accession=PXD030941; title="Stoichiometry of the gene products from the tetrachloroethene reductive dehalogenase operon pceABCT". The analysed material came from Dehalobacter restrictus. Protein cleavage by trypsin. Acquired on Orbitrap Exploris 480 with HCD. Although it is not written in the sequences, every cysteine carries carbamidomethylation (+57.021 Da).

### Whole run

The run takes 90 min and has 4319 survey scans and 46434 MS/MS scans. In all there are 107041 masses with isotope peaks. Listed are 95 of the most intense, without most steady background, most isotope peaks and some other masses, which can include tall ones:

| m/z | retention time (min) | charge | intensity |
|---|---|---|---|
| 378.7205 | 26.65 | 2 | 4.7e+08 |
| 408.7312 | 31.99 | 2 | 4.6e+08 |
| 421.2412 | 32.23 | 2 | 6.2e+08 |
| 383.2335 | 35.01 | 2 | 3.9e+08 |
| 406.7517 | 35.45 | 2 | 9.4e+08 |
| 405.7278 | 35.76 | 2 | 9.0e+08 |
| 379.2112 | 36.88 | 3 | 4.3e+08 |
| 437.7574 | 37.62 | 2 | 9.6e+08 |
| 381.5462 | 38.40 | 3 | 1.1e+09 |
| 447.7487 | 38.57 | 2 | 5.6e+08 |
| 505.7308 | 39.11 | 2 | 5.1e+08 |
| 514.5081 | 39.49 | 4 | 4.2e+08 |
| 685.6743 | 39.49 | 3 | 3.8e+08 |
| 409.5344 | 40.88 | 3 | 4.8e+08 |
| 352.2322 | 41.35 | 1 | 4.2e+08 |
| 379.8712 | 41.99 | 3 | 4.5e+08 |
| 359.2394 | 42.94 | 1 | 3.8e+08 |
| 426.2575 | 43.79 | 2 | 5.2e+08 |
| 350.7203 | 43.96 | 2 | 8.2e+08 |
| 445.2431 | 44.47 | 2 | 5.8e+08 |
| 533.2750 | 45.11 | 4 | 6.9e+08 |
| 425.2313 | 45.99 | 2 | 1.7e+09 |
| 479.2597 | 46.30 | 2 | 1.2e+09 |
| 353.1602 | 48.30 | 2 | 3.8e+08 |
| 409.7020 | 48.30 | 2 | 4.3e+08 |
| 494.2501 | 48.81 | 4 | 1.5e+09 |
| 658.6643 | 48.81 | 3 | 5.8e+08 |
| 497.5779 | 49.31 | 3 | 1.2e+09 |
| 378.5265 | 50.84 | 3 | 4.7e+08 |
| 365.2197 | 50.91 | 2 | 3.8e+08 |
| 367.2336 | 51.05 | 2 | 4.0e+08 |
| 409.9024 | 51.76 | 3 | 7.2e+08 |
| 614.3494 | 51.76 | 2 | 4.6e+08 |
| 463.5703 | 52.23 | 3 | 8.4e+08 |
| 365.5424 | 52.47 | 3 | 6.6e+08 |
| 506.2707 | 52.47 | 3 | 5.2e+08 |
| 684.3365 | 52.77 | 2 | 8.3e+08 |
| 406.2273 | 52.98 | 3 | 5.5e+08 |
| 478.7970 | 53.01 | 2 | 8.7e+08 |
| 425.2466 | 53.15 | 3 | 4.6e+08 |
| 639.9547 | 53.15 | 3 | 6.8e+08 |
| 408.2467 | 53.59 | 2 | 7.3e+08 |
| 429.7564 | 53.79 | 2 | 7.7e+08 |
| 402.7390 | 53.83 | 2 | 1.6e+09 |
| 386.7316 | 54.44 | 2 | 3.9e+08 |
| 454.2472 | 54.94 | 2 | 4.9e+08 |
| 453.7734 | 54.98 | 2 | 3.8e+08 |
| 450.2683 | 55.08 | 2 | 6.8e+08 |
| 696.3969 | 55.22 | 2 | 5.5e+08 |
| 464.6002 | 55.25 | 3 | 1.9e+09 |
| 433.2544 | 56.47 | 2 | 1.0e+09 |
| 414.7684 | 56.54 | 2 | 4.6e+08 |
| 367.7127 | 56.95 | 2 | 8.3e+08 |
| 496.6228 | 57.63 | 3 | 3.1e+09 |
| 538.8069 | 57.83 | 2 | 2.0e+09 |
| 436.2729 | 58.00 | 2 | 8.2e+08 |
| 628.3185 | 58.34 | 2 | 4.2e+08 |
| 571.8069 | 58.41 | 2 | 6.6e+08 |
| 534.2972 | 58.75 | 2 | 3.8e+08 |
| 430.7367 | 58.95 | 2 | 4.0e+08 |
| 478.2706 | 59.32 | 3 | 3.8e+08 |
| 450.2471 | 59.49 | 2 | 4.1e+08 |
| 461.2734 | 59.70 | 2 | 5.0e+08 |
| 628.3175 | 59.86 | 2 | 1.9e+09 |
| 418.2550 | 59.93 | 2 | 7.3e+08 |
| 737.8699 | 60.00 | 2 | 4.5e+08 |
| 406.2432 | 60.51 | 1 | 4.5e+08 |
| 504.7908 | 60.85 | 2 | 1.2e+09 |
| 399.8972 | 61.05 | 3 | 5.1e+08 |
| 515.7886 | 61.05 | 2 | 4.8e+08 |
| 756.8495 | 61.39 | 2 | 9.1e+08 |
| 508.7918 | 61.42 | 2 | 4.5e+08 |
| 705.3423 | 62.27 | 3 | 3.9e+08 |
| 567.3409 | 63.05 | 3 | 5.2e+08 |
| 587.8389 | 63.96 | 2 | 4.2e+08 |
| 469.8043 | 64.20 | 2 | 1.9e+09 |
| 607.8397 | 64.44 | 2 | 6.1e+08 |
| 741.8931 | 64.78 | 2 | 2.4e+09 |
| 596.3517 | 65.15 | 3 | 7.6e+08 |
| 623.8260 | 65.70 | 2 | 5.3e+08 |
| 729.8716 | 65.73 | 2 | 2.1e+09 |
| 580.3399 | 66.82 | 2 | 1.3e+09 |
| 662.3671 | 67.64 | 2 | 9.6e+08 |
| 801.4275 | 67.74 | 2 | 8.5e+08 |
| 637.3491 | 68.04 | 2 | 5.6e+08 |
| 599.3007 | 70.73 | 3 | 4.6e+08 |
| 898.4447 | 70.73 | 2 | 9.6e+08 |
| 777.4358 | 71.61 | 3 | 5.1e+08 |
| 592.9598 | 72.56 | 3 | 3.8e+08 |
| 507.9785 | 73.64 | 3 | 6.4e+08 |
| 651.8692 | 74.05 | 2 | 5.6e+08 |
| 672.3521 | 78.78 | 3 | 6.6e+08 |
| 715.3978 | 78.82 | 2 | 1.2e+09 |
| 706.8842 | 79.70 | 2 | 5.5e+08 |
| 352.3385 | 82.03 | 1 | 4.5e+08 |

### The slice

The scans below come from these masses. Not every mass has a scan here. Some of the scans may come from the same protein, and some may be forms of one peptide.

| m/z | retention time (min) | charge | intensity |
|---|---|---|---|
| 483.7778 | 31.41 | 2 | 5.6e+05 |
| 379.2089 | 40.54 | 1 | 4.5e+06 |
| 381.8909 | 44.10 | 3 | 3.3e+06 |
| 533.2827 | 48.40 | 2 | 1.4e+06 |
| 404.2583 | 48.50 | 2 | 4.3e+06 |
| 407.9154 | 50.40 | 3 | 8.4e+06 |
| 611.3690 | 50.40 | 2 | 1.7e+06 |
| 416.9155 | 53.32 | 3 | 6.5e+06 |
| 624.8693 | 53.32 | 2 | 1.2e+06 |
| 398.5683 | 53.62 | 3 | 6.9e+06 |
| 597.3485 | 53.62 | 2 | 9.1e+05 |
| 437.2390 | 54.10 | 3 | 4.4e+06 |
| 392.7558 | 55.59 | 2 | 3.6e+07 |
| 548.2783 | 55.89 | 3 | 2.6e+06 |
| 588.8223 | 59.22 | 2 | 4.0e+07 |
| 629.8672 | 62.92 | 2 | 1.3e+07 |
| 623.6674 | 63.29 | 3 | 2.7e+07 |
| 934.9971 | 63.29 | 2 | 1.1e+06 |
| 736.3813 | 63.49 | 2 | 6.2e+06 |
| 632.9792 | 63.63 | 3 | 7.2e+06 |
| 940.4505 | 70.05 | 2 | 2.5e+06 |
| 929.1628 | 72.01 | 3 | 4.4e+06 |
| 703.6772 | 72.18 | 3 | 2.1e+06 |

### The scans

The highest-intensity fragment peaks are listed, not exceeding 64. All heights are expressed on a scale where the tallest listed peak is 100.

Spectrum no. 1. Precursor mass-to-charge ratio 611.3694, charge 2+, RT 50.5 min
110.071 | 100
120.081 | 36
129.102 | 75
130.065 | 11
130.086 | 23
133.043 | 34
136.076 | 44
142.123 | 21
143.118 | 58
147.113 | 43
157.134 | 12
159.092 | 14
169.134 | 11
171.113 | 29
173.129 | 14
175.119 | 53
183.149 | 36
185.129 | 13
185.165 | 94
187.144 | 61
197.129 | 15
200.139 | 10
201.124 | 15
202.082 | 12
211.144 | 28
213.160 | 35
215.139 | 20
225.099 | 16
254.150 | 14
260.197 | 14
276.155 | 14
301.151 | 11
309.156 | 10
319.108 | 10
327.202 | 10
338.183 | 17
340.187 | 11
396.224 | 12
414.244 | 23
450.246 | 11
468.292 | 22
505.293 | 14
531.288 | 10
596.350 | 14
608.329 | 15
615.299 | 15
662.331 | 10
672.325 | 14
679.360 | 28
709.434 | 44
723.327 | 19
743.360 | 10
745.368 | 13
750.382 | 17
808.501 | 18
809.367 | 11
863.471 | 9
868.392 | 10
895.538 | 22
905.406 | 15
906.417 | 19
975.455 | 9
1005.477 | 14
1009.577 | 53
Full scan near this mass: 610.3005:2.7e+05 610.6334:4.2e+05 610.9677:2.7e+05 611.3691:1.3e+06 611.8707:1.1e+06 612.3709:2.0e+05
Peaks accounted for: y1 +K 147.113, y2 +I 260.197, y4 +HA 468.292, y5 +Q 596.350, y6 +I 709.434, y7 +V 808.501, y8 +S 895.538, y9 +N 1009.577, y9(2+) 505.293, b2 +LV 213.160, b3 +N 327.202, y1-18 129.102, y1-17 130.086, b4-18 396.224, a2 185.165, VNS internal 301.151, IQHA internal 450.246, imm. H 110.071
Putative peptide: LVNSVIQHAIK
Match confidence: 99%

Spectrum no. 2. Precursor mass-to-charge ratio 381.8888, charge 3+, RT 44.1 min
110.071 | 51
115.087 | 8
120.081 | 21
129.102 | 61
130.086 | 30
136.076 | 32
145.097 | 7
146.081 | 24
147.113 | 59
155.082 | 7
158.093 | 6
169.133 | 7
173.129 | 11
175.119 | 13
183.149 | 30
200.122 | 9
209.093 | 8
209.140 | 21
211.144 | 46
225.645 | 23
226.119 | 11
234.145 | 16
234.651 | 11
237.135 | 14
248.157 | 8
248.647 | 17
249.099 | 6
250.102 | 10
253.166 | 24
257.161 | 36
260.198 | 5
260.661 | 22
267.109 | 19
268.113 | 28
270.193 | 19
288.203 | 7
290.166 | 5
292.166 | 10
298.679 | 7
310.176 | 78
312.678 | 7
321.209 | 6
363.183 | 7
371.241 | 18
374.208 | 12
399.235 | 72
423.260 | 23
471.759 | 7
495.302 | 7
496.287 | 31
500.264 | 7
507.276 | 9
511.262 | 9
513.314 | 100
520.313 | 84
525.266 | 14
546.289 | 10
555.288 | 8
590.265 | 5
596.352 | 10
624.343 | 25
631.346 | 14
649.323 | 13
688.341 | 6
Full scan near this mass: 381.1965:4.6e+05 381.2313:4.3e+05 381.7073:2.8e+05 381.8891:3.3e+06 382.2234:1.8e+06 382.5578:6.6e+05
Peaks accounted for: y1 +K 147.113, y2 +Y 310.176, y3 +L 423.260, y4 +P 520.313, y4(2+) 260.661, b2 +LR 270.193, b3 +E 399.235, b3(2+) 200.122, b4 +P 496.287, b4(2+) 248.647, b5 +Q 624.343, b5(2+) 312.678, y1-18 129.102, y1-17 130.086, y2-18 292.166, y5-17 631.346, y8-17(2+) 507.276, b2-17 253.166, a3 371.241, a5 596.352, PL-28 internal 183.149, PL internal 211.144, PQ internal 226.119, PLY internal 374.208, REPQ internal 511.262, imm. Y 136.076
Putative peptide: LREPQPLYK
Match confidence: 99%

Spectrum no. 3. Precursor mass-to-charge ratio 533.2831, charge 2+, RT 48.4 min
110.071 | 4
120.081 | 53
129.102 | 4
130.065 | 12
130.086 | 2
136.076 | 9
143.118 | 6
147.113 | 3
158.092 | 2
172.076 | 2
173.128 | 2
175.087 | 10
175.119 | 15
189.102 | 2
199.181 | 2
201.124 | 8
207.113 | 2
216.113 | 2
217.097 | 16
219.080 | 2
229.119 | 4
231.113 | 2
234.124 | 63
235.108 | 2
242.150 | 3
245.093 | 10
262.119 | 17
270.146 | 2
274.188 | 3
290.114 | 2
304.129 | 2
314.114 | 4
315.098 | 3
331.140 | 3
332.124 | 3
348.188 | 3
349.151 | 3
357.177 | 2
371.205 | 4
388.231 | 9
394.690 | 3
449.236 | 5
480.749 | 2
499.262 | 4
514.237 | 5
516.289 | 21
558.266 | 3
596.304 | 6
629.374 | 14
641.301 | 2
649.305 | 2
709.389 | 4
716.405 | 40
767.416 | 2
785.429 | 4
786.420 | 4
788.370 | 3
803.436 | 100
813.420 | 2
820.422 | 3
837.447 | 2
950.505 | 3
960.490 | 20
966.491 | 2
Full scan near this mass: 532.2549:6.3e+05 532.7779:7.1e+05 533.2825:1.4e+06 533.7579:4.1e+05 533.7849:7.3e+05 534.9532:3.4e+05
Peaks accounted for: y1 +K 147.113, y4 +GSG 348.188, y5 +T 449.236, y6 +F 596.304, y7 +L 709.389, y8 +Q 837.447, y9 +E 966.491, b2 +VE 229.119, b3 +Q 357.177, y1-18 129.102, y1-17 130.086, y5-18(2+) 216.113, y8-17 820.422, a2 201.124, imm. F 120.081
Putative peptide: VEQLFTGSGK
Match confidence: 98%
Likely also present: NFSSLQNVR (2+, m/z 532.78): y1 175.119, b2 262.119, y2 274.188, b3 349.151, y3 388.231, y4 516.289, y5 629.374, y6 716.405, y7 803.436, y8 950.505

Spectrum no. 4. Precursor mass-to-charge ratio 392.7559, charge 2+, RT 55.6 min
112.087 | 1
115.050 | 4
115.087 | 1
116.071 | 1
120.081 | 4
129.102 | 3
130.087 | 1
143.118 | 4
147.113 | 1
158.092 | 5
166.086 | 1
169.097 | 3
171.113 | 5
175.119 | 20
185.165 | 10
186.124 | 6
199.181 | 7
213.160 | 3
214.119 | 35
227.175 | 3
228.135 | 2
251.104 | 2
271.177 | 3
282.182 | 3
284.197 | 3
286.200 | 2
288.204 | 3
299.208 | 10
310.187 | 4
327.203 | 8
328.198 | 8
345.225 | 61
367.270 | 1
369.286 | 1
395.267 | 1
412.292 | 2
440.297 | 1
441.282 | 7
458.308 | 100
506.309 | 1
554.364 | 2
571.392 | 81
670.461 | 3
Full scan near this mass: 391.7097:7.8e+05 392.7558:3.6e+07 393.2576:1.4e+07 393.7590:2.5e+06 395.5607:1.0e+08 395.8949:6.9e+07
Peaks accounted for: y1 +R 175.119, y2 +I 288.204, y3 +G 345.225, y4 +L 458.308, y5 +I 571.392, y5(2+) 286.200, y6 +V 670.461, b2 +GG 115.050, b3 +V 214.119, b4 +I 327.203, y1-17 158.092, y2-17 271.177, y3-17 328.198, y4-18 440.297, y4-17 441.282, y5-17 554.364, a3 186.124, a4 299.208, LG-28 internal 143.118, LG internal 171.113, VI-28 internal 185.165, IL-28 internal 199.181, VI internal 213.160, IL internal 227.175, ILG internal 284.197, imm. R-17 112.087
Putative peptide: GGVILGIR
Match confidence: 99%

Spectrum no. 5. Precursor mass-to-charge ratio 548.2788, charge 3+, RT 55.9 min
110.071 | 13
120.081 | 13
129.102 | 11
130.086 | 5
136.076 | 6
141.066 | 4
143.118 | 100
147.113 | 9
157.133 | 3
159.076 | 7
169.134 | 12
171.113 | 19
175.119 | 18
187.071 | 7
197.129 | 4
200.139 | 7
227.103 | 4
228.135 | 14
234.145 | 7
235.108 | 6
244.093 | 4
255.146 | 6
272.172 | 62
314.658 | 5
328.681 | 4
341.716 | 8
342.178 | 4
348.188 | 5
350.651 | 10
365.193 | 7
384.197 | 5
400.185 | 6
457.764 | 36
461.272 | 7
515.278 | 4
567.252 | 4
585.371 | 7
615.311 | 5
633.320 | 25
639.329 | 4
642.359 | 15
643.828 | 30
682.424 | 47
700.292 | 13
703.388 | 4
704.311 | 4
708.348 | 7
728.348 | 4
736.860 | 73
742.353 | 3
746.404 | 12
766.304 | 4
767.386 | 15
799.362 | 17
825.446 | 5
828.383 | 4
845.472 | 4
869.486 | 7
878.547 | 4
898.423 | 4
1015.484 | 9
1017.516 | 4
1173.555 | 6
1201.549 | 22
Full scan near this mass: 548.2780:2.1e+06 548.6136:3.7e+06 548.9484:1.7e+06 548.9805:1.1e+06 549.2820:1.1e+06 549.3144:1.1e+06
Peaks accounted for: y1 +R 175.119, y2 +P 272.172, y7(2+) 457.764, y8(2+) +D 515.278, y10(2+) +AE 615.311, y11(2+) +G 643.828, y12(2+) +E 708.348, y13(2+) +G 736.860, b2 +GI 171.113, b3 +G 228.135, y2-17 255.146, y5-17(2+) 314.658, y13-17(2+) 728.348, a2 143.118, a3 200.139, GE-28 internal 159.076, GE internal 187.071, EP internal 227.103, GEG internal 244.093, imm. F 120.081
Putative peptide: GIGEGAEDLRPFEPR
Match confidence: 99%

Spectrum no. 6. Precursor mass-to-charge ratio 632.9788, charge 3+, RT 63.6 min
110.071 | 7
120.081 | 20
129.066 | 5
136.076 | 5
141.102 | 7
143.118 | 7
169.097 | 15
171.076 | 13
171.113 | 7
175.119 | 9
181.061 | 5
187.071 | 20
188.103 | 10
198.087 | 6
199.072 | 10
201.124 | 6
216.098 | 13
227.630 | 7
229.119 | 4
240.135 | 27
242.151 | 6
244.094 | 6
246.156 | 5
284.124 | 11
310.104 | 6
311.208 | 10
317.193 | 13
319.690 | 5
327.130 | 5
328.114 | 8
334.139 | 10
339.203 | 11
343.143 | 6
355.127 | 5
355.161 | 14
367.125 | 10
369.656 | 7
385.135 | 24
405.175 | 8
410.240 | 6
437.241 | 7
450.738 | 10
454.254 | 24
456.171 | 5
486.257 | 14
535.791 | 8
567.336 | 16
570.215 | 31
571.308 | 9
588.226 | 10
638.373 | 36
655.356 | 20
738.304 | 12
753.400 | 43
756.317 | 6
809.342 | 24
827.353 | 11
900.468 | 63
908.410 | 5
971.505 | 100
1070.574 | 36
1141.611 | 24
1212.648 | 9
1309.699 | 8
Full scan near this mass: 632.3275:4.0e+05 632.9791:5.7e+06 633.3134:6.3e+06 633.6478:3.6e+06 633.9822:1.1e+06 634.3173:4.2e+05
Peaks accounted for: y1 +R 175.119, y2 +A 246.156, y3 +A 317.193, y4 +H 454.254, y4(2+) 227.630, y5 +L 567.336, y6 +A 638.373, y6(2+) 319.690, y7 +D 753.400, y8 +F 900.468, y8(2+) 450.738, y9 +A 971.505, y9(2+) 486.257, y10 +V 1070.574, y10(2+) 535.791, y11 +A 1141.611, y11(2+) 571.308, y12 +A 1212.648, y13 +P 1309.699, y13(2+) 655.356, b2 +QS 216.098, b6 588.226, b8 +PA 756.317, b9 +A 827.353, b2-18 198.087, b2-17 199.072, b3-18 327.130, b3-17 328.114, b4-17 385.135, b5-17 456.171, b6-18 570.215, b8-18 738.304, b9-18 809.342, b10-18 908.410, a2 188.103, GA internal 129.066, PA-28 internal 141.102, AV-28 internal 143.118, PA internal 169.097, AV internal 171.113, EG internal 187.071, PAA internal 240.135, AAV internal 242.151, GAD internal 244.094, ADP internal 284.124, AFD internal 334.139, PAAV internal 339.203, ADPA internal 355.161, AFDA internal 405.175, PAAVA internal 410.240, imm. H 110.071, imm. F 120.081
Putative peptide: QSEGADPAAVAFDALHAAR
Match confidence: 99%

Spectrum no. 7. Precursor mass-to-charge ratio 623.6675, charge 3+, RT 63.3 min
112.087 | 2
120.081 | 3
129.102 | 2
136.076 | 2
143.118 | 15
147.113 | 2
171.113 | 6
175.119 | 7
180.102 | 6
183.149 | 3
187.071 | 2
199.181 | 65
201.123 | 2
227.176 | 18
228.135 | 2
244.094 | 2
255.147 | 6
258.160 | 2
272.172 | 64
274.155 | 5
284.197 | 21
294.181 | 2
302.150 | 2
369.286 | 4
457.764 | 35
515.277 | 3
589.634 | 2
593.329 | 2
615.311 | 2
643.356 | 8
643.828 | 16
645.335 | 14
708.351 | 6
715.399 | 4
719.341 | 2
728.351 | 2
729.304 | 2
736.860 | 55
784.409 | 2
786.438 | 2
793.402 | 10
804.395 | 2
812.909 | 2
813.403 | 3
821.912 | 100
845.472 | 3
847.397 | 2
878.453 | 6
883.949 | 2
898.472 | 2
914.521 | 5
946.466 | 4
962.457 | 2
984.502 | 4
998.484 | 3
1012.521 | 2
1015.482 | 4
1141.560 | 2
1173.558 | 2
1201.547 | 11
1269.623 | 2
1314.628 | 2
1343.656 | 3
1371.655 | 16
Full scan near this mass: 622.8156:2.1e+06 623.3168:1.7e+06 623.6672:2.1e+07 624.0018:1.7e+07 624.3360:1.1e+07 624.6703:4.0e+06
Relative to scan 5, the neutral mass is about 226.17 Da heavier. The peaks in common include that scan's y1, y2, y7(2+), y8(2+), y11(2+), y12(2+) and y13(2+).
Peaks accounted for: y1 +R 175.119, y2 +P 272.172, y5 +PFE 645.335, y7 +LR 914.521, y7(2+) 457.764, y8(2+) +D 515.277, y11(2+) +GAE 643.828, y12(2+) +E 708.351, y13(2+) +G 736.860, y14(2+) +I 793.402, y15(2+) +G 821.912, y16(2+) +I 878.453, b2 +LI 227.176, b3 +G 284.197, y2-17 255.147, y6-17 784.409, y8-17 1012.521, y9-17 1141.560, y11-17 1269.623, y13-17(2+) 728.351, y15-18(2+) 812.909, y15-17(2+) 813.403, a2 199.181, IG-28 internal 143.118, IG internal 171.113, GE internal 187.071, GIG internal 228.135, GEG internal 244.094, imm. R-17 112.087, imm. F 120.081
Putative peptide: LIGIGEGAEDLRPFEPR
Match confidence: 99%

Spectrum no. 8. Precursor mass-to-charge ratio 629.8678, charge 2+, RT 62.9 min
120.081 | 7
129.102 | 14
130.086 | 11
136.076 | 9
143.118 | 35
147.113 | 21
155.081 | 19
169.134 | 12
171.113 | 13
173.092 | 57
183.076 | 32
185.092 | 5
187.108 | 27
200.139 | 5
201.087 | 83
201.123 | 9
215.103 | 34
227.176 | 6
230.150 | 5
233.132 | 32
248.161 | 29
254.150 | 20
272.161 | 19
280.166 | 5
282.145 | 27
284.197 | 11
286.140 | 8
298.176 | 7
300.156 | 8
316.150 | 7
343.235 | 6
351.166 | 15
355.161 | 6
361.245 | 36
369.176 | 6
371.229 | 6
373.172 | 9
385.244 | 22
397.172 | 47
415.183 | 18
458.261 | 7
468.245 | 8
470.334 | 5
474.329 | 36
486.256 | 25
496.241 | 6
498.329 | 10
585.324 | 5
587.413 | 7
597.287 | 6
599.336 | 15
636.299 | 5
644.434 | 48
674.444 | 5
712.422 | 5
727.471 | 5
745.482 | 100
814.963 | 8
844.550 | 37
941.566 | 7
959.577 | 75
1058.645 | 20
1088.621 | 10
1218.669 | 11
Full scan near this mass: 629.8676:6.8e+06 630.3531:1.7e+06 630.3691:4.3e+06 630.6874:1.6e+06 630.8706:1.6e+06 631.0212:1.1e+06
Peaks accounted for: y1 +K 147.113, y2 +T 248.161, y3 +L 361.245, y4 +I 474.329, y5 +I 587.413, y6 +G 644.434, y7 +T 745.482, y8 +V 844.550, y9 +D 959.577, y10 +V 1058.645, b2 +EA 201.087, b3 +V 300.156, b4 +D 415.183, y1-18 129.102, y1-17 130.086, y2-18 230.150, y3-18 343.235, y7-18 727.471, y9-18 941.566, b2-18 183.076, b3-18 282.145, b4-18 397.172, b5-18 496.241, b6-18 597.287, a2 173.092, a3 272.161, AV-28 internal 143.118, AV internal 171.113, VD-28 internal 187.108, VT internal 201.123, VD internal 215.103, II internal 227.176, GII internal 284.197, AVD internal 286.140, DVT internal 316.150, VTGI internal 371.229, DVTG internal 373.172, TGII internal 385.244
Putative peptide: EAVDVTGIILTK
Match confidence: 99%

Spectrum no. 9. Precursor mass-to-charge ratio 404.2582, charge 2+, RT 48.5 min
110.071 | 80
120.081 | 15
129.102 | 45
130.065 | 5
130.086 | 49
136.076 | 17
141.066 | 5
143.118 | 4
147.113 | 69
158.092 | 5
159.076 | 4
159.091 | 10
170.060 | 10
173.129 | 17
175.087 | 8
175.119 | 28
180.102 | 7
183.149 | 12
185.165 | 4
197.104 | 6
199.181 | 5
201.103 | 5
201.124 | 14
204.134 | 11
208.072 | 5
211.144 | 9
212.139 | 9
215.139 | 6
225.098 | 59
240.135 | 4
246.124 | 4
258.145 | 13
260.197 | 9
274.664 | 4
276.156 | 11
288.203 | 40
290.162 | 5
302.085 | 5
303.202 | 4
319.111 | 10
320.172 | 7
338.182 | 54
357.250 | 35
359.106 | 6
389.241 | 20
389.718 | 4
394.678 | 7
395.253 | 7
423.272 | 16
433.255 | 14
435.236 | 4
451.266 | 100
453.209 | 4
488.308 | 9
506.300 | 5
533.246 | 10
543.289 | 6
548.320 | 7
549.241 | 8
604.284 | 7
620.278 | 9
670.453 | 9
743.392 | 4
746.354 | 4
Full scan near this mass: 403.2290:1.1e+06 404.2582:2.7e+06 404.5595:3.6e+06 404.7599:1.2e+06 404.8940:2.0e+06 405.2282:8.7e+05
Peaks accounted for: y1 +K 147.113, y2 +I 260.197, y3 +P 357.250, y6 +SLI 670.453, b2 +HS 225.098, b3 +L 338.182, b4 +I 451.266, b5 +P 548.320, b5(2+) 274.664, y1-18 129.102, y1-17 130.086, b3-18 320.172, b4-18 433.255, a2 197.104, a4 423.272, precursor-18(2+) 395.253, SL-28 internal 173.129, IP-28 internal 183.149, SL internal 201.124, IP internal 211.144, imm. H 110.071
Putative peptide: HSLIPIK
Match confidence: 99%

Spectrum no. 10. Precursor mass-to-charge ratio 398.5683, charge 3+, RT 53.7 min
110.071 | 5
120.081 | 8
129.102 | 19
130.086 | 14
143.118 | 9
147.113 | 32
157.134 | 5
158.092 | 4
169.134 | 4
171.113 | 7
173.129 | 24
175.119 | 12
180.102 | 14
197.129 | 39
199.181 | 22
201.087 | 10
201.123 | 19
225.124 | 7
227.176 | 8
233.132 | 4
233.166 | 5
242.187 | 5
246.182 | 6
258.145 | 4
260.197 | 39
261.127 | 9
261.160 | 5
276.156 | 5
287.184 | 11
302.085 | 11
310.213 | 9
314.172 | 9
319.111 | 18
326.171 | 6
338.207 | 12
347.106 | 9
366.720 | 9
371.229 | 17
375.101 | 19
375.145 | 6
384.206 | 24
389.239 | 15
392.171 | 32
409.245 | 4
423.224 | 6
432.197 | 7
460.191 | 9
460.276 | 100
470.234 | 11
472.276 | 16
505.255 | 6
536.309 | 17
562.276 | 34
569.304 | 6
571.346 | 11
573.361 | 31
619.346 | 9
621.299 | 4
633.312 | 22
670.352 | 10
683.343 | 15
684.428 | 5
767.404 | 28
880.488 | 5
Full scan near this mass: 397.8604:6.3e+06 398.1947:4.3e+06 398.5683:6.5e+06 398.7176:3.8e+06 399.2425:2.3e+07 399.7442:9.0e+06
Peaks accounted for: y1 +K 147.113, y2 +E 276.156, y4 +HG 470.234, y5 +V 569.304, y6 +T 670.352, y7 +P 767.404, y7(2+) 384.206, y8 +L 880.488, b2 +LS 201.123, y1-18 129.102, y1-17 130.086, y2-18 258.145, a2 173.129, PTVHGE internal 621.299, imm. H 110.071
Putative peptide: LSILPTVHGEK
Match confidence: 99%

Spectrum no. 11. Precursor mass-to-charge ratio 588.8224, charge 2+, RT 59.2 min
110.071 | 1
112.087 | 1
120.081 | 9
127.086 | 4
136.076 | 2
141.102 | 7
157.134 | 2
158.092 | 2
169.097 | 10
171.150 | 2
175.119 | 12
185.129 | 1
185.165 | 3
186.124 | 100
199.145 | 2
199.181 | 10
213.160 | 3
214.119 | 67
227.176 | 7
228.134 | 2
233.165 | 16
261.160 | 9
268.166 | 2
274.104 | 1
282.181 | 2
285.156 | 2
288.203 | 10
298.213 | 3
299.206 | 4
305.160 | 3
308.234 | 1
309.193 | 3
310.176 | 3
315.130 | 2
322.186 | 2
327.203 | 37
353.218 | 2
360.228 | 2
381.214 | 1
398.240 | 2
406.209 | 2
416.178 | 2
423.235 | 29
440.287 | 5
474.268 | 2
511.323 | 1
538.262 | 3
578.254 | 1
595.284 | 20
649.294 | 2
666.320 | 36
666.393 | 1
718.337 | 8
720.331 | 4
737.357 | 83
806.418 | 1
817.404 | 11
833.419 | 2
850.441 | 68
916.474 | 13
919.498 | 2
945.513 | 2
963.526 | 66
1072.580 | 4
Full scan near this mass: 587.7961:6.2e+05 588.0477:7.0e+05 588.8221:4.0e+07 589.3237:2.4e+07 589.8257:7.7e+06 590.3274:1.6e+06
Peaks accounted for: y1 +R 175.119, y2 +F 322.186, y3 +T 423.235, y4 +D 538.262, y5 +G 595.284, y6 +A 666.320, y7 +A 737.357, y8 +L 850.441, y9 +L 963.526, b2 +NV 214.119, b3 +L 327.203, b4 +L 440.287, b5 +A 511.323, y1-17 158.092, y2-17 305.160, y3-17 406.209, y5-17 578.254, y6-17 649.294, y7-17 720.331, y8-17 833.419, y9-18 945.513, b3-18 309.193, b3-17 310.176, a2 186.124, a3 299.206, LA-28 internal 157.134, LA internal 185.129, VL-28 internal 185.165, LL-28 internal 199.181, VL internal 213.160, LL internal 227.176, GDT internal 274.104, LLA internal 298.213, AAGD internal 315.130, imm. R-17 112.087, imm. F 120.081
Putative peptide: NVLLAAGDTFR
Match confidence: 99%

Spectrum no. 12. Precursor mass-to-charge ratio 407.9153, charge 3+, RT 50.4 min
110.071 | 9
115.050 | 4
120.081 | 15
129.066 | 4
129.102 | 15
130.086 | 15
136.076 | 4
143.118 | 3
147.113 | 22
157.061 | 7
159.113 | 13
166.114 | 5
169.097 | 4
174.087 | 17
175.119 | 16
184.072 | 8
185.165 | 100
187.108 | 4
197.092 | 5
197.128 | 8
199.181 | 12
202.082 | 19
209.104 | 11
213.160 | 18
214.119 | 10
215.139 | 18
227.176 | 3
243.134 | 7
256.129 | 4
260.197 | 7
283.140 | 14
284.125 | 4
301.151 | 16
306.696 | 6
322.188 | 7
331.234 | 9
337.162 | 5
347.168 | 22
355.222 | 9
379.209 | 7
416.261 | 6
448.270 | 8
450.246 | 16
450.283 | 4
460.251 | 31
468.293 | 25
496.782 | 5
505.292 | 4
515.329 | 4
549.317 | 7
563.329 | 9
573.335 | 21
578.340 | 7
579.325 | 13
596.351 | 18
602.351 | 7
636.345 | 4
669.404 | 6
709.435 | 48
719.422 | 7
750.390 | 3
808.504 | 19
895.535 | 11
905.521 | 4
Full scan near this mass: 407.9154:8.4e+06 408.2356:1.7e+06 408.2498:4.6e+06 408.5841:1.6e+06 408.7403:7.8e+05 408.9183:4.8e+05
Same neutral mass as scan 1, at another charge and at about the same time. The peaks in common include scan 1's y1, y2, y4, y5, y6, y7, y8 and y9(2+).
Peaks accounted for: y1 +K 147.113, y2 +I 260.197, y3 +A 331.234, y4 +H 468.293, y5 +Q 596.351, y6 +I 709.435, y6(2+) 355.222, y7 +V 808.504, y8 +S 895.535, y8(2+) 448.270, y9(2+) +N 505.292, b2 +LV 213.160, y1-18 129.102, y1-17 130.086, y4-18 450.283, y5-17 579.325, y9-17(2+) 496.782, a2 185.165, SV-28 internal 159.113, SV-18 internal 169.097, NS-28 internal 174.087, NS-18 internal 184.072, SV internal 187.108, NS internal 202.082, HA internal 209.104, VN internal 214.119, VNS-18 internal 283.140, VNS internal 301.151, HAI internal 322.188, QHA internal 337.162, IQH internal 379.209, IQHA internal 450.246, imm. H 110.071
Putative peptide: LVNSVIQHAIK
Match confidence: 99%

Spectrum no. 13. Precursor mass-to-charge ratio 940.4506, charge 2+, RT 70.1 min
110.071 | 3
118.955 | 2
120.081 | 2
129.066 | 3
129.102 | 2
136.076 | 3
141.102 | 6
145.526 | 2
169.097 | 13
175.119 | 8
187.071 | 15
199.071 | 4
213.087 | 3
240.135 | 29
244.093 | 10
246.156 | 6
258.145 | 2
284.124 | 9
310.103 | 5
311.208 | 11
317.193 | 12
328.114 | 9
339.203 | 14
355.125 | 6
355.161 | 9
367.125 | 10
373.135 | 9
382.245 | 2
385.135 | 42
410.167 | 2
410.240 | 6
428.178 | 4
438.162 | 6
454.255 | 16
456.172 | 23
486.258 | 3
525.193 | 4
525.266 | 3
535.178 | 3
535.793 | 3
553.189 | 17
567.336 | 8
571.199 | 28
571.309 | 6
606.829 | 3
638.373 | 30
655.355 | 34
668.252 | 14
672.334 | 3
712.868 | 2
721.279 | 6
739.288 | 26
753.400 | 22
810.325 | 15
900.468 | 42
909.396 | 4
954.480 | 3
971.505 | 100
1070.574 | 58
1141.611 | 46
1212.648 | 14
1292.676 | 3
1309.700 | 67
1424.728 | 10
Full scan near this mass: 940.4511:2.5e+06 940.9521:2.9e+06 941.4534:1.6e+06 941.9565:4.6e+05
Against scan 6, this peptide measures about 17.03 Da lighter. The peaks in common include that scan's y9(2+), y10, y10(2+), y11, y11(2+), y12, y13 and y13(2+). Moved by the same mass: that scan's b2 to 199.071, b6 to 571.199, b8 to 739.288, b9 to 810.325.
Peaks accounted for: y1 +R 175.119, y2 +A 246.156, y3 +A 317.193, y4 +H 454.255, y5 +L 567.336, y6 +A 638.373, y7 +D 753.400, y8 +F 900.468, y9 +A 971.505, y9(2+) 486.258, y10 +V 1070.574, y10(2+) 535.793, y11 +A 1141.611, y11(2+) 571.309, y12 +A 1212.648, y12(2+) 606.829, y13 +P 1309.700, y13(2+) 655.355, y14 +D 1424.728, y14(2+) 712.868, b2 +(pyro)-QS 199.071, b3 +E 328.114, b4 +G 385.135, b5 +A 456.172, b6 +D 571.199, b7 +P 668.252, b8 +A 739.288, b9 +A 810.325, b10 +V 909.396, y9-17 954.480, y13-17 1292.676, b3-18 310.103, b4-18 367.125, b5-18 438.162, b6-18 553.189, b8-18 721.279, a5 428.178, GA internal 129.066, PA-28 internal 141.102, PA internal 169.097, EG internal 187.071, DP internal 213.087, PAA internal 240.135, GAD internal 244.093, ADP internal 284.124, PAAV internal 339.203, ADPA internal 355.161, EGAD internal 373.135, PAAVA internal 410.240, imm. H 110.071, imm. F 120.081
Putative peptide: (pyro)-QSEGADPAAVAFDALHAAR
Match confidence: 99%

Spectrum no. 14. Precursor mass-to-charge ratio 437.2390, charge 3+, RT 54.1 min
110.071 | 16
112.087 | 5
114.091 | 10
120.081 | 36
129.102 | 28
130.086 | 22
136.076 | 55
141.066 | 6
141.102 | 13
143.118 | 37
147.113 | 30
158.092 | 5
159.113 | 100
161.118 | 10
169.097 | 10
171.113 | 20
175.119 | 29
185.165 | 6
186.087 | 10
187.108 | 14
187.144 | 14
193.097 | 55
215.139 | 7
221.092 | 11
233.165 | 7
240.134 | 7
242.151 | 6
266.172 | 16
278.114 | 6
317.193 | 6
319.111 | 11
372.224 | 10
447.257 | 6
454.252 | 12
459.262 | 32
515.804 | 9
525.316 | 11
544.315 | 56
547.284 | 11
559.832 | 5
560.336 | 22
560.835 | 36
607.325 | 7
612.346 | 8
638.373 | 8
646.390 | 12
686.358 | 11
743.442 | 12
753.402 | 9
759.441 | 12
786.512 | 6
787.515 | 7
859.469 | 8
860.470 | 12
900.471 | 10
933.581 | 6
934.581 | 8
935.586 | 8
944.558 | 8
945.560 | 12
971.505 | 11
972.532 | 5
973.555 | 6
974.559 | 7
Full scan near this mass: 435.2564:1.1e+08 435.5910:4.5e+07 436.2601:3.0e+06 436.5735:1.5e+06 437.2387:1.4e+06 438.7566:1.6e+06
Relative to scan 6, the neutral mass is about 587.22 Da lighter. Shared peaks include that scan's y1, y3, y4, y6, y7, y8 and y9. Moved by the same mass: scan 6's b8 to 169.097 (b2 here), b9 to 240.134 (b3 here).
Peaks accounted for: y1 +R 175.119, y3 +AA 317.193, y4 +H 454.252, y6 +AL 638.373, y7 +D 753.402, y8 +F 900.471, y9 +A 971.505, b2 +PA 169.097, b3 +A 240.134, y1-17 158.092, a2 141.102, imm. H 110.071, imm. R-17 112.087, imm. F 120.081
Putative peptide: PAAVAFDALHAAR
Match confidence: 95%

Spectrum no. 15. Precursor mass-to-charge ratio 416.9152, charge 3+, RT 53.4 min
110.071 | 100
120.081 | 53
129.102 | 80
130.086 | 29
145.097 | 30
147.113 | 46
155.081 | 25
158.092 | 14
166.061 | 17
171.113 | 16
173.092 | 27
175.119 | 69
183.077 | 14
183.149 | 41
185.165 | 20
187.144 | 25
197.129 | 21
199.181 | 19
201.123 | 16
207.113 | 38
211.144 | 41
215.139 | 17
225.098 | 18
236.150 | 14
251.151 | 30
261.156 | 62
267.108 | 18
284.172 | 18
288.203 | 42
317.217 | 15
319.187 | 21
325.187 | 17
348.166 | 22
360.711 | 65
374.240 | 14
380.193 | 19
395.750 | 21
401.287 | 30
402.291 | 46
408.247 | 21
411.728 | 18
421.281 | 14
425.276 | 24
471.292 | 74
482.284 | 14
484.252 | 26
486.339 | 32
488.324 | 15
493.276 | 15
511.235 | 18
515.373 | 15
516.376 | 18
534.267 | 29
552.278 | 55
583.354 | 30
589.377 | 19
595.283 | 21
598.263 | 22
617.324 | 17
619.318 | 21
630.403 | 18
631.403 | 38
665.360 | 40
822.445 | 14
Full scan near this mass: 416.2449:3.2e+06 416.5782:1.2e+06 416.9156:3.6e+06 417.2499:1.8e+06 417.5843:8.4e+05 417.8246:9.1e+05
Peaks accounted for: y1 +K 147.113, y2 +N 261.156, y3 +I 374.240, y4 +P 471.292, y4(2+) 236.150, y8(2+) 482.284, b2 +TA 173.092, b5 +IHE 552.278, b6 +I 665.360, y1-18 129.102, y1-17 130.086, b2-18 155.081, b5-18 534.267, a2 145.097, PIN internal 325.187, IHE internal 380.193, IHEI internal 493.276, imm. H 110.071
Putative peptide: TAIHEIIPINK
Match confidence: 99%

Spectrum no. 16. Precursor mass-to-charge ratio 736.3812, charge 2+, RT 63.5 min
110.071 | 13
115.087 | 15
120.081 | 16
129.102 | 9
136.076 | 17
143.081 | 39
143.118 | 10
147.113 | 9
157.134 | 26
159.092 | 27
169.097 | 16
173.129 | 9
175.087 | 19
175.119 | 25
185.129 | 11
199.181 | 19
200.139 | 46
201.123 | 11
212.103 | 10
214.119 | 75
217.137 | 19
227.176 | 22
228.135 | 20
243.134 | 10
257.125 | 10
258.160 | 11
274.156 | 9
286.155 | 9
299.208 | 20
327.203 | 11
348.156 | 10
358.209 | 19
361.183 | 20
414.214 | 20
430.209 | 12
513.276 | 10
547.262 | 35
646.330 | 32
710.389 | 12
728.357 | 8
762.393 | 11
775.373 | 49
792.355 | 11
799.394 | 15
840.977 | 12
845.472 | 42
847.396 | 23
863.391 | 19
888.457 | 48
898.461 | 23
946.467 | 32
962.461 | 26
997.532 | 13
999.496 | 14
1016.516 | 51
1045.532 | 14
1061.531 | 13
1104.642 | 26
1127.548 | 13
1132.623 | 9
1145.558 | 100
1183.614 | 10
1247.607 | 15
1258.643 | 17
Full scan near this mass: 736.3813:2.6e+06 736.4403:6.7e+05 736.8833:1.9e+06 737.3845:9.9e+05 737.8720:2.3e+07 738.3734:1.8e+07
Peaks accounted for: y1 +R 175.119, y3 +GE 361.183, y4 +W 547.262, y5 +V 646.330, y6 +E 775.373, y7 +L 888.457, y8 +Q 1016.516, y9 +E 1145.558, y10 +I 1258.643, b2 +AA 143.081, b3 +A 214.119, b4 +I 327.203, y8-17 999.496, y9-18 1127.548, a2 115.087, a4 299.208, AI-28 internal 157.134, AI internal 185.129, IE internal 243.134, VW-28 internal 258.160, VW internal 286.155, imm. W 159.092
Putative peptide: AAAIEQLEVWGER
Match confidence: 99%

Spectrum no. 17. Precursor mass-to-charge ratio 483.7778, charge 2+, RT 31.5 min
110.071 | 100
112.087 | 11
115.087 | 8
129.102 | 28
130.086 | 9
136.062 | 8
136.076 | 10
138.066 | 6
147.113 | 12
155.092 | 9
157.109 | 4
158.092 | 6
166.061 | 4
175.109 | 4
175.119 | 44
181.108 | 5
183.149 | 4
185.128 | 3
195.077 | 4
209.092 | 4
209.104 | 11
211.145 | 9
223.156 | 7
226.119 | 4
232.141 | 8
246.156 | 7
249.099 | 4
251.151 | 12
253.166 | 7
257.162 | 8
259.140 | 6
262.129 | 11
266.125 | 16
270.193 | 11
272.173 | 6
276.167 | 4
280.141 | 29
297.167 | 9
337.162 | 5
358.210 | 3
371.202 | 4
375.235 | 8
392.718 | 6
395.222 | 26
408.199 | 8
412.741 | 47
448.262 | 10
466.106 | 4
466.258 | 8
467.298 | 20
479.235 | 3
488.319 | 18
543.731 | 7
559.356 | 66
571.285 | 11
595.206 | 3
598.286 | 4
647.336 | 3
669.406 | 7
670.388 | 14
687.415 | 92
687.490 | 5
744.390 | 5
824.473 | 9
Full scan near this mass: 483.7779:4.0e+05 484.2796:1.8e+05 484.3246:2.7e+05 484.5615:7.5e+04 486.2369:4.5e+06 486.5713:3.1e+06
Peaks accounted for: y1 +R 175.119, y2 +T 276.167, y3 +V 375.235, y4 +I 488.319, y5 +A 559.356, y6 +Q 687.415, y7 +H 824.473, y7(2+) 412.741, y8(2+) +A 448.262, b3 +AAH 280.141, b4 +Q 408.199, b5 +A 479.235, y1-18 157.109, y1-17 158.092, y2-17 259.140, y3-17 358.210, y6-18 669.406, y6-17 670.388, b3-18 262.129, a2 115.087, AH-28 internal 181.108, AI internal 185.128, AH internal 209.104, HQ internal 266.125, AHQ internal 337.162, imm. H 110.071, imm. R-17 112.087
Putative peptide: AAHQAIVTR
Match confidence: 99%

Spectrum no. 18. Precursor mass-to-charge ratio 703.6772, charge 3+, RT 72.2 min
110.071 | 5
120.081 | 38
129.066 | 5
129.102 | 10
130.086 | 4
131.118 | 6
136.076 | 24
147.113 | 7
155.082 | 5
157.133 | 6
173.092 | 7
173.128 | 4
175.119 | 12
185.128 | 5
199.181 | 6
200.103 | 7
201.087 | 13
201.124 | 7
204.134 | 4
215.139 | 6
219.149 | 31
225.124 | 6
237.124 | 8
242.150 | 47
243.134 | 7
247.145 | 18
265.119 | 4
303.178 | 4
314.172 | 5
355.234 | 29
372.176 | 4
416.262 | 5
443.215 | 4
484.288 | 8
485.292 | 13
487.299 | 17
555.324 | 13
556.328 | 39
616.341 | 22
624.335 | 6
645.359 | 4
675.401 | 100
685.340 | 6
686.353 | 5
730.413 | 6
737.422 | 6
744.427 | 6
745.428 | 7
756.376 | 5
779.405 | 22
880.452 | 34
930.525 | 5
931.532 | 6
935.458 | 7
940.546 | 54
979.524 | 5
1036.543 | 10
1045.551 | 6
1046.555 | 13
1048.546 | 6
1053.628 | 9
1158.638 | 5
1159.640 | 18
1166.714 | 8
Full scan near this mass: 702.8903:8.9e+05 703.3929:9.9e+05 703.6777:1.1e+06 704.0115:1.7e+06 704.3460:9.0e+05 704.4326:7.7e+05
Peaks accounted for: nothing assigned
Putative peptide: no peptide assigned
Several fragments fit a peptide of similar m/z: FVLDSVVQEIAGK (2+, m/z 702.89): y1 147.113, y2 204.134, b2 247.145, y6 645.359, y7 744.427, y9 930.525, y10 1045.551, y11 1158.638

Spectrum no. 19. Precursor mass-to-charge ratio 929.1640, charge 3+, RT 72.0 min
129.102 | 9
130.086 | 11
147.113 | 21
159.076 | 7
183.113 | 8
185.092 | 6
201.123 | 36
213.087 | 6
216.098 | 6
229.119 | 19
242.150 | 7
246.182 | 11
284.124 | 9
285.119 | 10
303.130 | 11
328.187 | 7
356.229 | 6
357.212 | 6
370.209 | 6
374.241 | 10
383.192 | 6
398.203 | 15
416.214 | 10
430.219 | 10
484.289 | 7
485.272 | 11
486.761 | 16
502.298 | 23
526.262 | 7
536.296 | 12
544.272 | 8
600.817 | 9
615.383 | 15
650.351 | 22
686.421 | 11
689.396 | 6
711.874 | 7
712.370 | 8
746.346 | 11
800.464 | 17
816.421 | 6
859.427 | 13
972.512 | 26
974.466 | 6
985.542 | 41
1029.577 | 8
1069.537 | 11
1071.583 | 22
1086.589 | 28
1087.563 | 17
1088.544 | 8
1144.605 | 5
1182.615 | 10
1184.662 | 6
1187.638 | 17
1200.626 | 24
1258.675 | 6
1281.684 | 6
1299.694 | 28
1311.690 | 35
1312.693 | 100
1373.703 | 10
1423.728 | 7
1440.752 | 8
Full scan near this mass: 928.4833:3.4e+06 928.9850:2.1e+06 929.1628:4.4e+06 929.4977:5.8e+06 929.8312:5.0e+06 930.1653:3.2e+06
Peaks accounted for: y1 +K 147.113, y2 +V 246.182, y3 +Q 374.241, y4 +Q 502.298, y5 +I 615.383, y6 +A 686.421, y7 +N 800.464, y9 +GQ 985.542, y10 +T 1086.589, y11 +T 1187.638, y12 +A 1258.675, y13 +D 1373.703, b2 +EV 229.119, b7 746.346, b9 +EV 974.466, b10(2+) +L 544.272, b11 +L 1200.626, b11(2+) 600.817, b12 +V 1299.694, b12(2+) 650.351, y1-18 129.102, y1-17 130.086, y3-18 356.229, y3-17 357.212, y4-18 484.289, y4-17 485.272, b10-18 1069.537, b11-18 1182.615, b12-18 1281.684, a2 201.123, PD-28 internal 185.092, PD internal 213.087, IQ internal 242.150, PDA internal 284.124, VLD internal 328.187, IQQ internal 370.209, VPDA internal 383.192, PHEVLL internal 689.396
Putative peptide: EVPDAPHEVLLVLDATTGQNAIQQVK
Match confidence: 99%
Likely also present: SAGSLQPADVLEALEAQR (2+, m/z 927.98): b2 159.076, b3 216.098, b4 303.130, b5 416.214, y7 816.421, y12 1311.690

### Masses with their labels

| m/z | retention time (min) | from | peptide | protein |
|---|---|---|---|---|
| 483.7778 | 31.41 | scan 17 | AAHQAIVTR | Type II secretion system protein GspE (A0A857DHT3) |
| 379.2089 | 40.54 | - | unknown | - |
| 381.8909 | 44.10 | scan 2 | LREPQPLYK | Type II secretion system protein GspE (A0A857DHT3) |
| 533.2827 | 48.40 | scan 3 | VEQLFTGSGK | ftsY |
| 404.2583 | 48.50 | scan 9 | HSLIPIK | Type II secretion system protein GspE (A0A857DHT3) |
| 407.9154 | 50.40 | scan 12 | LVNSVIQHAIK | Type II secretion system protein GspE (A0A857DHT3) |
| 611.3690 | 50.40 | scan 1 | LVNSVIQHAIK | Type II secretion system protein GspE (A0A857DHT3) |
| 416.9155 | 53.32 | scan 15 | TAIHEIIPINK | Type II secretion system protein GspE (A0A857DHT3) |
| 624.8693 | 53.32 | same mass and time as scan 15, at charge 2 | TAIHEIIPINK | Type II secretion system protein GspE (A0A857DHT3) |
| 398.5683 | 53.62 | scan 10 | LSILPTVHGEK | Type II secretion system protein GspE (A0A857DHT3) |
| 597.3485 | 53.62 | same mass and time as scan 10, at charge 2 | LSILPTVHGEK | Type II secretion system protein GspE (A0A857DHT3) |
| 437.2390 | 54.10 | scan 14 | PAAVAFDALHAAR | ftsY |
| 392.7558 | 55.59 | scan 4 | GGVILGIR | ftsY |
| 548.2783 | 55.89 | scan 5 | GIGEGAEDLRPFEPR | ftsY |
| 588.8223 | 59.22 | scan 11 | NVLLAAGDTFR | ftsY |
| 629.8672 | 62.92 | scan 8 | EAVDVTGIILTK | ftsY |
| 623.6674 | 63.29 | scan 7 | LIGIGEGAEDLRPFEPR | ftsY |
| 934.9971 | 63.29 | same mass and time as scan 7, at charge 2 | LIGIGEGAEDLRPFEPR | ftsY |
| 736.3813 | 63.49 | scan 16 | AAAIEQLEVWGER | ftsY |
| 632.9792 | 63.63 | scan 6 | QSEGADPAAVAFDALHAAR | ftsY |
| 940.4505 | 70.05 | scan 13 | (pyro)-QSEGADPAAVAFDALHAAR | ftsY |
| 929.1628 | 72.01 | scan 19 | EVPDAPHEVLLVLDATTGQNAIQQVK | ftsY |
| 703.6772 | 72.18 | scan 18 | unknown | - |

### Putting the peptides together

- Scans 1, 2, 9, 10, 12, 15 and 17: 6 peptides of Type II secretion system protein GspE (GQ588_06165, A0A857DHT3). These scans cover residues 88-94, 182-192, 226-234, 267-277, 472-480 and 496-506 of its 559 residues.
- Scans 3, 4, 5, 6, 7, 8, 11, 13, 14, 16 and 19: 10 peptides of Signal recognition particle receptor FtsY (ftsY, A0A857DH81). These scans cover residues 23-32, 132-155, 163-181, 216-241, 245-256, 263-270 and 279-295 of its 308 residues.